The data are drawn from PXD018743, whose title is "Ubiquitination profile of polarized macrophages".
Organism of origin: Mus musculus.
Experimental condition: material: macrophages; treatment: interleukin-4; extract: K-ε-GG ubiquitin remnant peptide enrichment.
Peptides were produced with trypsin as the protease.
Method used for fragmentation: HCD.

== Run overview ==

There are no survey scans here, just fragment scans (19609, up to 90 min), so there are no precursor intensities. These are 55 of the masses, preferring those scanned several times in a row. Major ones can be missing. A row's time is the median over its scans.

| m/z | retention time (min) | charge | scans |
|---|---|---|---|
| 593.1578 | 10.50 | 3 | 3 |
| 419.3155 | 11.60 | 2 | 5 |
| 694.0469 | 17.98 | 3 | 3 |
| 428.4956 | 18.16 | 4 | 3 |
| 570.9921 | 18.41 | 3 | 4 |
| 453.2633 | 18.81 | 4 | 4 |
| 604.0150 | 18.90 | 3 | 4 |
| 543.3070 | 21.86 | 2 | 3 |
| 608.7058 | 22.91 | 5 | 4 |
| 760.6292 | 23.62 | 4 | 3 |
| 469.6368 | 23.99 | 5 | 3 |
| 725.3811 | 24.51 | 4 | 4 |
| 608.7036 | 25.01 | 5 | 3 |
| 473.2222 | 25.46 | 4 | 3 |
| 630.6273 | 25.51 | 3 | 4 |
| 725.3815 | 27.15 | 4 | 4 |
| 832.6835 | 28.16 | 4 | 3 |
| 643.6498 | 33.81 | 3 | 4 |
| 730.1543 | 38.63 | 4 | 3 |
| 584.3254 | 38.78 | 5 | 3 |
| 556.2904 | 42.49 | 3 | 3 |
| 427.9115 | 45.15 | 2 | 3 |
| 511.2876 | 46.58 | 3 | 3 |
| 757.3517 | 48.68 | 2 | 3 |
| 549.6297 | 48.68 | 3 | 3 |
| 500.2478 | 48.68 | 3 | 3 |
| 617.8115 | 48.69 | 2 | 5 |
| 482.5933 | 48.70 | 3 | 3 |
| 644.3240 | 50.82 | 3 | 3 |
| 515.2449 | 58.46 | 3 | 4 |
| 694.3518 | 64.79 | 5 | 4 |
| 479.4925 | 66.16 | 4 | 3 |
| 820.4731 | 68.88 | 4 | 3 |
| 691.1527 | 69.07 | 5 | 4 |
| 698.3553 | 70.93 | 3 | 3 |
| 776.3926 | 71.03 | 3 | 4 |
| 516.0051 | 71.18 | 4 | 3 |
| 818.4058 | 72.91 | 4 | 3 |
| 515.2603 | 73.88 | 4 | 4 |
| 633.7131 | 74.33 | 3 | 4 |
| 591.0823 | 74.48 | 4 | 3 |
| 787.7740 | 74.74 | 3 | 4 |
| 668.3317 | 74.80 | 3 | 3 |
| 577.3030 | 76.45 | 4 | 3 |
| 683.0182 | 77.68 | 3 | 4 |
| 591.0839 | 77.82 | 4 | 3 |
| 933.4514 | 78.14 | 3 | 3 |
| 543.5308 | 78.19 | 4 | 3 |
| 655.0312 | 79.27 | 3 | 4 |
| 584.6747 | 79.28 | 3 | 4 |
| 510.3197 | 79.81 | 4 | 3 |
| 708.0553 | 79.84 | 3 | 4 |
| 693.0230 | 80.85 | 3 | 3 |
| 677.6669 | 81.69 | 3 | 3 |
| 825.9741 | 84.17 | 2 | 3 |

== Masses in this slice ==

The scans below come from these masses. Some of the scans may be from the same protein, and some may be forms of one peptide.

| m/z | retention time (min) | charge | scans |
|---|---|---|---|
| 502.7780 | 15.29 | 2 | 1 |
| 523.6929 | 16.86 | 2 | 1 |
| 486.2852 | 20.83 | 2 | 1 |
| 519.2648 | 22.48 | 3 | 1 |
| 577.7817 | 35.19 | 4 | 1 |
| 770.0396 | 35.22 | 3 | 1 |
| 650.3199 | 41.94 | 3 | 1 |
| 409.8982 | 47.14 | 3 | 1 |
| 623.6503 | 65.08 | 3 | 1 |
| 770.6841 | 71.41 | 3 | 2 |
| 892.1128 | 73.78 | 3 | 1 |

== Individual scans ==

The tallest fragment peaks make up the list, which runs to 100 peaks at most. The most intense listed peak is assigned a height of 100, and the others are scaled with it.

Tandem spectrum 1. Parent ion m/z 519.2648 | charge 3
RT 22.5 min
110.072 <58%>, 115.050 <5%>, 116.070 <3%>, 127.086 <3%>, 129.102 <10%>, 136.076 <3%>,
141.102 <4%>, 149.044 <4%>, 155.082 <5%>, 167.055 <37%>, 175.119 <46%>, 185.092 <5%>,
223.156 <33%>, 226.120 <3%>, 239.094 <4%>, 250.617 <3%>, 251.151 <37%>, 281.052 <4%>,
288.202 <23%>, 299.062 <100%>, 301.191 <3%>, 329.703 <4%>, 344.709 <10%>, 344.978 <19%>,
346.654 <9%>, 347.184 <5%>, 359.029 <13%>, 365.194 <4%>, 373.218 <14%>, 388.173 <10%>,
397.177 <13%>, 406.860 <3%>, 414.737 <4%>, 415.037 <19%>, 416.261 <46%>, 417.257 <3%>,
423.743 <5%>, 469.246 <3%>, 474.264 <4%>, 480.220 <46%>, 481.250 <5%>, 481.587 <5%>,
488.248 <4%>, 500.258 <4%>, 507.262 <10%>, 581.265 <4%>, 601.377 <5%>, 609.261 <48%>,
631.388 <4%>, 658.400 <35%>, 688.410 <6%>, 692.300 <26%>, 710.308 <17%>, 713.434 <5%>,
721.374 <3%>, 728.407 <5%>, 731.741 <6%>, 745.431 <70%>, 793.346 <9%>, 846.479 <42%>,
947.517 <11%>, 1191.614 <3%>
Candidates, best first:
* HLNDETTSK[+114.0429]QIR	99%
Protein: CYFIP-related Rac1 interactor B (Cyrib, Q921M7)
Peak identities: y1 = 175.12; y2 = 288.20; y3 = 416.26; y4 = 658.40; y4^2 = 329.70; y5 = 745.43; y5^2 = 373.22; y6 = 846.48; y6^2 = 423.74; y7 = 947.52; y7^2 = 474.26; b2 = 251.15; b3 = 365.19; b4 = 480.22; b5 = 609.26; b6 = 710.31; y5-NH3 = 728.41; y6-H2O^2 = 414.74; b3-H2O = 347.18; b6-H2O = 692.30; b6-H2O^2 = 346.65; b7-H2O = 793.35; b7-H2O^2 = 397.18; a2 = 223.16; a5 = 581.27; H immonium = 110.07

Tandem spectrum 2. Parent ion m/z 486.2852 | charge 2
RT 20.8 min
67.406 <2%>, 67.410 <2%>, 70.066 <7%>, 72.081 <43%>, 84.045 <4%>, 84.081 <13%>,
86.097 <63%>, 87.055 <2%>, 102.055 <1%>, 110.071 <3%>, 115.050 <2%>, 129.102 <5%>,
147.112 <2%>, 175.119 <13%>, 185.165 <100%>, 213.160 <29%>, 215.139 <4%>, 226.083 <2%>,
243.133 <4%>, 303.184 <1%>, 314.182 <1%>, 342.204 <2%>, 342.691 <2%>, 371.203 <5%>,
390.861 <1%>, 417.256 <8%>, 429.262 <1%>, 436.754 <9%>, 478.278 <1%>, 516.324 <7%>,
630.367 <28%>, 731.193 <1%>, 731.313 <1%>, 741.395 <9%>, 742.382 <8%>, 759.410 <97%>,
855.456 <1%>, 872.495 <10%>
Candidates, best first:
* VIENVK[+114.0429]R	99%
Protein: Zinc finger SWIM domain-containing protein 8 (Zswim8, Q3UHH1)
Peak identities: y1 = 175.12; y2 = 417.26; y3 = 516.32; y4 = 630.37; y5 = 759.41; y6 = 872.50; y6^2 = 436.75; b2 = 213.16; b3 = 342.20; y5-H2O = 741.40; y5-NH3 = 742.38; y5-H2O^2 = 371.20; a2 = 185.17; int IE-CO = 215.14; int IE = 243.13; V immonium = 72.08; E-H2O immonium = 84.05; L/I immonium = 86.10; N immonium = 87.06; E immonium = 102.06

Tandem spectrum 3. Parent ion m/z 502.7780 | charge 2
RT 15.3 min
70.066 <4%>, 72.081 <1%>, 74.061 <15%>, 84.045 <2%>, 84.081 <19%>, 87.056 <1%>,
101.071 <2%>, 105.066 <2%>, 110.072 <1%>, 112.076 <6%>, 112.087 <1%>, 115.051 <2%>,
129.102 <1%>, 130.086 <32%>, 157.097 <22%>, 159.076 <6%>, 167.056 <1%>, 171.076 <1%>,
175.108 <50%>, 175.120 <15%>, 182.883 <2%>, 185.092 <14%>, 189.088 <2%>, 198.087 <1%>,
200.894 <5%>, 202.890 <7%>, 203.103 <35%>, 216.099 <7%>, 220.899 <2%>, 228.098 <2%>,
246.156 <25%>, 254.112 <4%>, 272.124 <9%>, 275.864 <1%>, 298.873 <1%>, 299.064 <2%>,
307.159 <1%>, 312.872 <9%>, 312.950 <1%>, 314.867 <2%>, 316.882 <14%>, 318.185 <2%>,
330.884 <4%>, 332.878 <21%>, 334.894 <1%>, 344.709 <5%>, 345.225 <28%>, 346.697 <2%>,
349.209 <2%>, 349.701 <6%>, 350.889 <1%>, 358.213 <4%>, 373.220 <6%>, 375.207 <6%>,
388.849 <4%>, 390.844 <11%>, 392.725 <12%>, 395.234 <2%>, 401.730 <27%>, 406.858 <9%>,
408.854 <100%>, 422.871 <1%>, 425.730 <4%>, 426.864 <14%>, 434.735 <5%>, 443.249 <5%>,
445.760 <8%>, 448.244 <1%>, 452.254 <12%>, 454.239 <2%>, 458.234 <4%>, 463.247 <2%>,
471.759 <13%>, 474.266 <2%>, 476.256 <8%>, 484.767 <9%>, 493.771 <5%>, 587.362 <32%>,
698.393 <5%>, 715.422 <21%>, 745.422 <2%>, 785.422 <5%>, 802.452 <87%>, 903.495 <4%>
Candidates, best first:
* TTSQK[+114.0429]VAR	99%
Protein: Vesicle-associated membrane protein 8 (Vamp8, O70404)
Peak identities: y1 = 175.12; y2 = 246.16; y3 = 345.23; y4 = 587.36; y5 = 715.42; y5^2 = 358.21; y6 = 802.45; y6^2 = 401.73; y7 = 903.50; y7^2 = 452.25; b2 = 203.10; y5-NH3 = 698.39; y5-NH3^2 = 349.70; y6-NH3 = 785.42; y6-H2O^2 = 392.73; y7-H2O^2 = 443.25; b2-H2O = 185.09; b3-H2O = 272.12; a1 = 74.06; a2 = 175.11; precursor-H2O^2 = 493.77; int TS-H2O = 171.08; int TS = 189.09; int SQ-H2O = 198.09; int SQ = 216.10; int SQK[+114.0429] = 458.23; V immonium = 72.08; Q-NH3 immonium = 84.05; Q immonium = 101.07; R-NH3 immonium = 112.09

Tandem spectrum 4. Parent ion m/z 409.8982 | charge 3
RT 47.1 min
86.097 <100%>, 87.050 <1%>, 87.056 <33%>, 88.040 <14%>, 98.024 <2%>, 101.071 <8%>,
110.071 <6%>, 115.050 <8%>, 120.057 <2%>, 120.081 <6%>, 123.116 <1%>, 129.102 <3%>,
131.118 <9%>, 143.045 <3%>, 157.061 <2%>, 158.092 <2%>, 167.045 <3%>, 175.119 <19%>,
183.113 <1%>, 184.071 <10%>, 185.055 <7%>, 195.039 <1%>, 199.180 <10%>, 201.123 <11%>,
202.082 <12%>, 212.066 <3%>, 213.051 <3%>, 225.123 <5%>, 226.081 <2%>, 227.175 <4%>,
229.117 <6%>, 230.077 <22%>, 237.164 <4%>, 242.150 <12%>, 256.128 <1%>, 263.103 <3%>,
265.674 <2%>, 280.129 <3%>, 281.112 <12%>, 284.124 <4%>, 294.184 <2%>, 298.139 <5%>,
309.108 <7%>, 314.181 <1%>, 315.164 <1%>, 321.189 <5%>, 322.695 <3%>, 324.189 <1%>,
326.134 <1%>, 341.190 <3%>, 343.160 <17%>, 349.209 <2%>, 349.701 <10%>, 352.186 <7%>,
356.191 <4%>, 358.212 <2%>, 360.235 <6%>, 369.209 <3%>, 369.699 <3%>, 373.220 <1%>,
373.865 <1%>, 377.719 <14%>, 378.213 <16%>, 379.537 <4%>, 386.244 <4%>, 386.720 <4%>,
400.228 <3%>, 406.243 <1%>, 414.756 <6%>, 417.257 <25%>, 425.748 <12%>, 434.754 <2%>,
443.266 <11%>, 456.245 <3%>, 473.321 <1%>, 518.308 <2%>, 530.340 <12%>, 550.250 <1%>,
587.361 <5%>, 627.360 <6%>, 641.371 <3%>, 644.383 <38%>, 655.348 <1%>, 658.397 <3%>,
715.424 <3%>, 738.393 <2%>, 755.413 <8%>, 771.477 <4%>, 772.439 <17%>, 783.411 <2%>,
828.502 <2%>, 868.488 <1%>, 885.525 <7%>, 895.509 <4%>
Candidates, best first:
* NDILQNLK[+114.0429]R	99%
Protein: Zinc finger SWIM domain-containing protein 8 (Zswim8, Q3UHH1)
Peak identities: y1 = 175.12; y2 = 417.26; y3 = 530.34; y3^2 = 265.67; y4 = 644.38; y4^2 = 322.70; y5 = 772.44; y5^2 = 386.72; y6 = 885.53; y6^2 = 443.27; b2 = 230.08; b3 = 343.16; b4 = 456.25; y1-NH3 = 158.09; y2-NH3 = 400.23; y4-NH3 = 627.36; y4-NH3^2 = 314.18; y5-NH3 = 755.41; y5-NH3^2 = 378.21; y6-NH3^2 = 434.75; b2-H2O = 212.07; b2-NH3 = 213.05; b3-NH3 = 326.13; a1 = 87.06; a2 = 202.08; a3 = 315.16; int IL-CO = 199.18; int DI-CO = 201.12; int IL = 227.18; int DI = 229.12; int LQ = 242.15; int LQN = 356.19; L/I immonium = 86.10; D immonium = 88.04; Q immonium = 101.07

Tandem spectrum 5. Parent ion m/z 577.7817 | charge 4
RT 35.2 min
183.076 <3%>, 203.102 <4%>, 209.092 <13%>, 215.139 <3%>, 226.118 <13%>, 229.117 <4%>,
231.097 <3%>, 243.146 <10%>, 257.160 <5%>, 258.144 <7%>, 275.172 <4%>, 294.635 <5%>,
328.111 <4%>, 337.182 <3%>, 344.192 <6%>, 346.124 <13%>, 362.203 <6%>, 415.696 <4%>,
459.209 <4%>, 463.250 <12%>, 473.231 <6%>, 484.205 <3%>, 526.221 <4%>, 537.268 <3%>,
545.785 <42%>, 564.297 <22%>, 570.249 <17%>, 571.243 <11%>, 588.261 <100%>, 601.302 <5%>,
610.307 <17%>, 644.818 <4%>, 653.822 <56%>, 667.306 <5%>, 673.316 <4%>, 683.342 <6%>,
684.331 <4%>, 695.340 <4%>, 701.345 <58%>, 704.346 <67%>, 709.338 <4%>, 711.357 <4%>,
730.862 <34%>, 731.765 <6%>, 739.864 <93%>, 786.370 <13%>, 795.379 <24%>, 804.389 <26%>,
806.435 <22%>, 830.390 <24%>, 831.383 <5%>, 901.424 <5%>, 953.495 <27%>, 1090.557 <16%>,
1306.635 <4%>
Candidates, best first:
* NKTEDLEATSEHFK[+114.0429]TTSQK	99%
Protein: Vesicle-associated membrane protein 8 (Vamp8, O70404)
Peak identities: y2 = 275.17; y3 = 362.20; y4 = 463.25; y5 = 564.30; y6 = 806.44; y7 = 953.50; y8 = 1090.56; y8^2 = 545.79; y9^2 = 610.31; y10 = 1306.64; y10^2 = 653.82; y11^2 = 704.35; y12^2 = 739.86; y13^2 = 804.39; b2 = 243.15; b3 = 344.19; b4 = 473.23; b5 = 588.26; b5^2 = 294.64; b6 = 701.35; b7 = 830.39; b7^2 = 415.70; b8 = 901.42; y2-H2O = 257.16; y2-NH3 = 258.14; y8-NH3^2 = 537.27; y9-H2O^2 = 601.30; y10-H2O^2 = 644.82; y11-H2O^2 = 695.34; y12-H2O^2 = 730.86; y13-H2O^2 = 795.38; b2-NH3 = 226.12; b5-H2O = 570.25; b6-H2O = 683.34; int TT = 203.10; int DL = 229.12; int TE = 231.10; int TED-H2O = 328.11; int TED = 346.12; int TEDL = 459.21

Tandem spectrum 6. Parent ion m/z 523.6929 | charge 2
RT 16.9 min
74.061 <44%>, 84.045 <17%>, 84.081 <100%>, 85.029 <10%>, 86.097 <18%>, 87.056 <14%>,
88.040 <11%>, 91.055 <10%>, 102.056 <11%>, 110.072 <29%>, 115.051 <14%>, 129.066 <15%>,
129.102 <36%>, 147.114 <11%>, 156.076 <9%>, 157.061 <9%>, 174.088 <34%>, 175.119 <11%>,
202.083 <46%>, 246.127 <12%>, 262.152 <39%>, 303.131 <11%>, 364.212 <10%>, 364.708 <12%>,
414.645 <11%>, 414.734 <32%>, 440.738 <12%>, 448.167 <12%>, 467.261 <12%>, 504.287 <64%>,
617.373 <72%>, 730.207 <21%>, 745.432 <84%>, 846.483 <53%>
Candidates, best first: unidentified

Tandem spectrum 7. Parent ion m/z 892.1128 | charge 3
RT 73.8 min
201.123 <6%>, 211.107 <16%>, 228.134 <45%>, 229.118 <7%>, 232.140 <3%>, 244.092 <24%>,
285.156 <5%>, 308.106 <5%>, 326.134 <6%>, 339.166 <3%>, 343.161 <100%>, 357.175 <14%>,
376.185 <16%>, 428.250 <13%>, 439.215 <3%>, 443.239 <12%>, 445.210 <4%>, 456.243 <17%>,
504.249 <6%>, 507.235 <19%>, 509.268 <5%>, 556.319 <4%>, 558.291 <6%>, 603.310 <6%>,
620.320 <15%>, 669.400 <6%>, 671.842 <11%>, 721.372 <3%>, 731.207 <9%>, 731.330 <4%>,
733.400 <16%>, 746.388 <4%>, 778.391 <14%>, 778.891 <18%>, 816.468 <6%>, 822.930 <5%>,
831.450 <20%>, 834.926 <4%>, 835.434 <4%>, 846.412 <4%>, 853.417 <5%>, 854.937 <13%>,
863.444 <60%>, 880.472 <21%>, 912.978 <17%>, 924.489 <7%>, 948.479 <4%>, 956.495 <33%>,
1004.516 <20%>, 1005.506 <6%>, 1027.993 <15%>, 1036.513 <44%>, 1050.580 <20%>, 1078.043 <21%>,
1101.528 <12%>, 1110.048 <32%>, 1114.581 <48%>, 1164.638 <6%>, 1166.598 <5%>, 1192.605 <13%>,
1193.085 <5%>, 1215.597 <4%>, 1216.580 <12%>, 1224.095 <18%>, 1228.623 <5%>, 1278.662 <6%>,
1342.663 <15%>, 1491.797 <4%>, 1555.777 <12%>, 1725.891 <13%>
Candidates, best first:
* VQDLFC[+57.0215]SVGLNVNNPHFLIM[+15.9949]QGR	99%
Protein: Structural maintenance of chromosomes protein 2 (Smc2, Q8CG48)
Peak identities: y2 = 232.14; y4 = 507.24; y5 = 620.32; y6 = 733.40; y7 = 880.47; y8^2 = 509.27; y9 = 1114.58; y10 = 1228.62; y11 = 1342.66; y11^2 = 671.84; y12^2 = 721.37; y13 = 1555.78; y13^2 = 778.39; y14^2 = 834.93; y15 = 1725.89; y15^2 = 863.44; y16^2 = 912.98; y17^2 = 956.50; y18^2 = 1036.51; y19^2 = 1110.05; y20^2 = 1166.60; y21^2 = 1224.10; b2 = 228.13; b3 = 343.16; b4 = 456.24; b5 = 603.31; y4-CH4SO = 443.24; y5-CH4SO = 556.32; y6-CH4SO = 669.40; y7-CH4SO = 816.47; y9-CH4SO = 1050.58; y11-CH4SO = 1278.66; y15-CH4SO^2 = 831.45; y15-NH3^2 = 854.94; y18-CH4SO^2 = 1004.52; y19-CH4SO^2 = 1078.04; b2-NH3 = 211.11; b3-NH3 = 326.13; b4-NH3 = 439.22; b10-H2O = 1101.53; b11-NH3 = 1216.58; a4 = 428.25; int DL-CO = 201.12; int DL = 229.12; int QD = 244.09; int GLN = 285.16; int FC[+57.0215] = 308.11; int QDL = 357.18; int DLF = 376.19; y13^2+i = 778.89; y14^2+i = 835.43

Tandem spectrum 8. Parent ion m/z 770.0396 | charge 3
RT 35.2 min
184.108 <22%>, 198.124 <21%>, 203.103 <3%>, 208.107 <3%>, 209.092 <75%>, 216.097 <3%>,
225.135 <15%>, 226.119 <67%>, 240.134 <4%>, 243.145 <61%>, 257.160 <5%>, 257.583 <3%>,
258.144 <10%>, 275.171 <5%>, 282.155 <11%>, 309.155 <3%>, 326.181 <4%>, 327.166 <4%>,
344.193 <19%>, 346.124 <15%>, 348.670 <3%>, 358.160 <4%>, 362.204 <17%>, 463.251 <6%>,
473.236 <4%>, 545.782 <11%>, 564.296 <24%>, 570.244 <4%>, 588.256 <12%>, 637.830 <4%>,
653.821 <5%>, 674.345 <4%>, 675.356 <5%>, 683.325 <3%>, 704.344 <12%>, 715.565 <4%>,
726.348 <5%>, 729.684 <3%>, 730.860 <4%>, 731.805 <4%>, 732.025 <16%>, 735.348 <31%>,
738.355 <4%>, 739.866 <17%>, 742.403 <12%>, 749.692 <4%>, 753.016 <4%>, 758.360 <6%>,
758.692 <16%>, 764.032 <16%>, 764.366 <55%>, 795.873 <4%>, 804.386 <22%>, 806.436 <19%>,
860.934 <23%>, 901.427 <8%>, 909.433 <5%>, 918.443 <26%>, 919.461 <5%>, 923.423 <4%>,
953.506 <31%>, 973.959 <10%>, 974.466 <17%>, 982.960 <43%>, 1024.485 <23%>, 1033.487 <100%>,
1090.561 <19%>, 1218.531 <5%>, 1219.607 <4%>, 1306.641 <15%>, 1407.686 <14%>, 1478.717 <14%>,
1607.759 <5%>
The same neutral mass as scan 5, in a different charge state and at about the same time. The peaks in common include that scan's y7, y8, y8^2, y10, y10^2, y11^2, y12^2 and y13^2.
Candidates, best first:
* NKTEDLEATSEHFK[+114.0429]TTSQK	99%
Protein: Vesicle-associated membrane protein 8 (Vamp8, O70404)
Peak identities: y2 = 275.17; y3 = 362.20; y4 = 463.25; y5 = 564.30; y6 = 806.44; y7 = 953.51; y8 = 1090.56; y8^2 = 545.78; y9 = 1219.61; y10 = 1306.64; y10^2 = 653.82; y11 = 1407.69; y11^2 = 704.34; y12 = 1478.72; y12^2 = 739.87; y13 = 1607.76; y13^2 = 804.39; y14^2 = 860.93; y15^2 = 918.44; y16^2 = 982.96; y17^2 = 1033.49; y18^3 = 732.03; b2 = 243.15; b3 = 344.19; b4 = 473.24; b5 = 588.26; b8 = 901.43; b15^2 = 923.42; b16^2 = 973.96; y2-H2O = 257.16; y2-NH3 = 258.14; y12-H2O^2 = 730.86; y13-NH3^2 = 795.87; y15-H2O^2 = 909.43; y17-H2O^2 = 1024.49; b2-H2O = 225.14; b2-NH3 = 226.12; b3-H2O = 326.18; b3-NH3 = 327.17; b5-H2O = 570.24; precursor-H2O^3 = 764.03; precursor-NH3^3 = 764.37; int TT = 203.10; int SQ = 216.10; int TED = 346.12; int EDL = 358.16; b16^2+i = 974.47

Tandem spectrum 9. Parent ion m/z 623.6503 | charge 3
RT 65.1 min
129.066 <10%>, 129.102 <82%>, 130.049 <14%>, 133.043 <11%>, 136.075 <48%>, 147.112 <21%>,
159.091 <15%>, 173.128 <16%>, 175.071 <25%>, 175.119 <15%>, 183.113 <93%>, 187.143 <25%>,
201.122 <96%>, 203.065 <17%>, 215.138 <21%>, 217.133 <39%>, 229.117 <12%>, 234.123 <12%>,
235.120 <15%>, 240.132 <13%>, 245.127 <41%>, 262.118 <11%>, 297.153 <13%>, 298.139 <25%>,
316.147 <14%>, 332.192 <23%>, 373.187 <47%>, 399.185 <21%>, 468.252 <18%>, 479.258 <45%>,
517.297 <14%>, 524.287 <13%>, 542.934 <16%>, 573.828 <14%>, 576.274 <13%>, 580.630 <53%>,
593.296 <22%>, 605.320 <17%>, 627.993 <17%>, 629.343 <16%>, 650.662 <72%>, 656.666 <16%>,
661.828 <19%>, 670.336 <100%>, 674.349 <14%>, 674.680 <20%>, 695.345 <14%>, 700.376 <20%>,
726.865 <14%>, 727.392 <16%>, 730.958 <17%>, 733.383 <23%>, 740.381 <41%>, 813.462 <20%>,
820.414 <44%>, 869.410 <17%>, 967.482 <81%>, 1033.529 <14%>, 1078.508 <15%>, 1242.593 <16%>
Candidates, best first:
* DSLTLPFQFSSEK[+114.0429]QK	98%
Protein: Elongator complex protein 5 (Elp5, Q99L85)
Peak identities: y1 = 147.11; y5 = 733.38; y6 = 820.41; y7 = 967.48; y9 = 1242.59; y10^2 = 670.34; y11^2 = 726.87; b2 = 203.07; b3 = 316.15; y1-H2O = 129.10; y8-NH3 = 1078.51; y10-NH3^2 = 661.83; b3-H2O = 298.14; b4-H2O = 399.19; a2 = 175.07; int PFQ = 373.19

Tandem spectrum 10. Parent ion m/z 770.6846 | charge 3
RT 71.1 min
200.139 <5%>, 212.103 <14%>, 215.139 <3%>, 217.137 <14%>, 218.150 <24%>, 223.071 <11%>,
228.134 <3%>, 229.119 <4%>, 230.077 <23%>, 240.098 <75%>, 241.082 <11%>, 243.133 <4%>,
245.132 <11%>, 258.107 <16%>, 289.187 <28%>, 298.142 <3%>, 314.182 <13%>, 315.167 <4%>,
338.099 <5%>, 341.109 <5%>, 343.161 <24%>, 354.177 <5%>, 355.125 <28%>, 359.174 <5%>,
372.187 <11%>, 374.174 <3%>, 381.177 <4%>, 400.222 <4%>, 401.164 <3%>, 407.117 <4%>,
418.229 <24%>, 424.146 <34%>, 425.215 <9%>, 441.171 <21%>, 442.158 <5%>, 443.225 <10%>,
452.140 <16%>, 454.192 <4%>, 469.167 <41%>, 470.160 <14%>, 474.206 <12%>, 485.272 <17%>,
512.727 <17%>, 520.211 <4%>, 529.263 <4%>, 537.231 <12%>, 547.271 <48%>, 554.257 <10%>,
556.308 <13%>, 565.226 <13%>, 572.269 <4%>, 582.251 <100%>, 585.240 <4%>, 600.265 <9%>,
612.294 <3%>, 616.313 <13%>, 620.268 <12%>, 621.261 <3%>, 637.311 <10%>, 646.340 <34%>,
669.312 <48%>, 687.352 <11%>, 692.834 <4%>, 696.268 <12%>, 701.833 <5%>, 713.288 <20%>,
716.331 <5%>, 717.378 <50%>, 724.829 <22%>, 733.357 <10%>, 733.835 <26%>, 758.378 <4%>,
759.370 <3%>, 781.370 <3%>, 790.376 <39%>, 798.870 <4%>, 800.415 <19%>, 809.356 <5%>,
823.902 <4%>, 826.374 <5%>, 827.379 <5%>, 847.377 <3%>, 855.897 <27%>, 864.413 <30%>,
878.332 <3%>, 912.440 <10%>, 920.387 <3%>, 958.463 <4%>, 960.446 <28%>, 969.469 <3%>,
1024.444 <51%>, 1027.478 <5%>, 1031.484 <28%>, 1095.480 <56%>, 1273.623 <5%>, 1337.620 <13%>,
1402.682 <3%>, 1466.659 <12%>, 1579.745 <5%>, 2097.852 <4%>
Candidates, best first:
* EQDNLMLEK[+114.0429]AC[+57.0215]M[+15.9949]AVEEAAK	99%
Protein: Zinc finger SWIM domain-containing protein 8 (Zswim8, Q3UHH1)
Peak identities: y2 = 218.15; y3 = 289.19; y4 = 418.23; y5 = 547.27; y6 = 646.34; y7 = 717.38; y8 = 864.41; y9 = 1024.44; y9^2 = 512.73; y10 = 1095.48; y11 = 1337.62; y11^2 = 669.31; y12 = 1466.66; y12^2 = 733.84; y13 = 1579.75; y13^2 = 790.38; y14^2 = 855.90; y15^2 = 912.44; y16^2 = 969.47; b2 = 258.11; b5 = 600.27; y2-H2O = 200.14; y4-H2O = 400.22; y5-H2O = 529.26; y8-CH4SO = 800.42; y10-CH4SO = 1031.48; y11-CH4SO = 1273.62; y11-CH4SO^2 = 637.31; y12-CH4SO^2 = 701.83; y12-H2O^2 = 724.83; y13-CH4SO^2 = 758.38; y13-H2O^2 = 781.37; y14-CH4SO^2 = 823.90; y16-H2O^2 = 960.45; b2-H2O = 240.10; b2-NH3 = 241.08; b3-H2O = 355.13; b4-H2O = 469.17; b5-H2O = 582.25; b6-H2O = 713.29; b7-H2O = 826.37; a5 = 572.27; int LE-CO = 215.14; int LM-CO = 217.14; int NL = 228.13; int VE = 229.12; int DN = 230.08; int LE = 243.13; int LM = 245.13; int K[+114.0429]A = 314.18; int DNL = 343.16; int EK[+114.0429]-H2O = 354.18; int NLM = 359.17; int EK[+114.0429] = 372.19; int MLE = 374.17; int EEAA = 401.16; int EK[+114.0429]A-H2O = 425.22; int EK[+114.0429]A = 443.23; int LEK[+114.0429] = 485.27; int LEK[+114.0429]A = 556.31; int MLEK[+114.0429] = 616.31

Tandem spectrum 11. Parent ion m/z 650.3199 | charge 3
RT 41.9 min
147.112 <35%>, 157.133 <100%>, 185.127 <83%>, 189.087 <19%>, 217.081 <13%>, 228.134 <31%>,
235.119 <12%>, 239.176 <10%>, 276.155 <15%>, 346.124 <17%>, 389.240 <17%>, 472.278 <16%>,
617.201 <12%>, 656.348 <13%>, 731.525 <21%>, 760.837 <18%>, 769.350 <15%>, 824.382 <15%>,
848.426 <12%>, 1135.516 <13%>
Candidates, best first:
* ALVQC[+57.0215]K[+114.0429]EQDNLM[+15.9949]LEK	90%
Protein: Zinc finger SWIM domain-containing protein 8 (Zswim8, Q3UHH1)
Peak identities: y1 = 147.11; y2 = 276.16; y3 = 389.24; y9 = 1135.52; y11^2 = 769.35; b2 = 185.13; y4-CH4SO = 472.28; y11-NH3^2 = 760.84; y12-H2O^2 = 824.38; a2 = 157.13; int VQ = 228.13

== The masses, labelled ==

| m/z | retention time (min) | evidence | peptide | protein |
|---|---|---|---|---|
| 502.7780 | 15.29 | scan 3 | TTSQK[+114.0429]VAR | Vamp8 |
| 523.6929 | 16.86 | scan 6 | unassigned | - |
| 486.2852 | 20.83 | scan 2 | VIENVK[+114.0429]R | Zswim8 |
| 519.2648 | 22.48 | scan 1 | HLNDETTSK[+114.0429]QIR | Cyrib |
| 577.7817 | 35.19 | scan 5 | NKTEDLEATSEHFK[+114.0429]TTSQK | Vamp8 |
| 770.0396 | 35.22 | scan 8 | NKTEDLEATSEHFK[+114.0429]TTSQK | Vamp8 |
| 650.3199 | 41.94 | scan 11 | ALVQC[+57.0215]K[+114.0429]EQDNLM[+15.9949]LEK | Zswim8 |
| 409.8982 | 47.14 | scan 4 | NDILQNLK[+114.0429]R | Zswim8 |
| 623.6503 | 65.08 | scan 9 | DSLTLPFQFSSEK[+114.0429]QK | Elp5 |
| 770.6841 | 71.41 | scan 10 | EQDNLMLEK[+114.0429]AC[+57.0215]M[+15.9949]AVEEAAK | Zswim8 |
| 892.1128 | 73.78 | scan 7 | VQDLFC[+57.0215]SVGLNVNNPHFLIM[+15.9949]QGR | Smc2 |

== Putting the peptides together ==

- Scans 2, 4, 10 and 11: 4 peptides of Zinc finger SWIM domain-containing protein 8 (Zswim8, Q3UHH1). These scans cover residues 455-461, 1383-1407 and 1804-1812 of its 1832 residues.
- Scans 3, 5 and 8: 2 peptides of Vesicle-associated membrane protein 8 (Vamp8, O70404). These scans cover residues 46-67 of its 101 residues.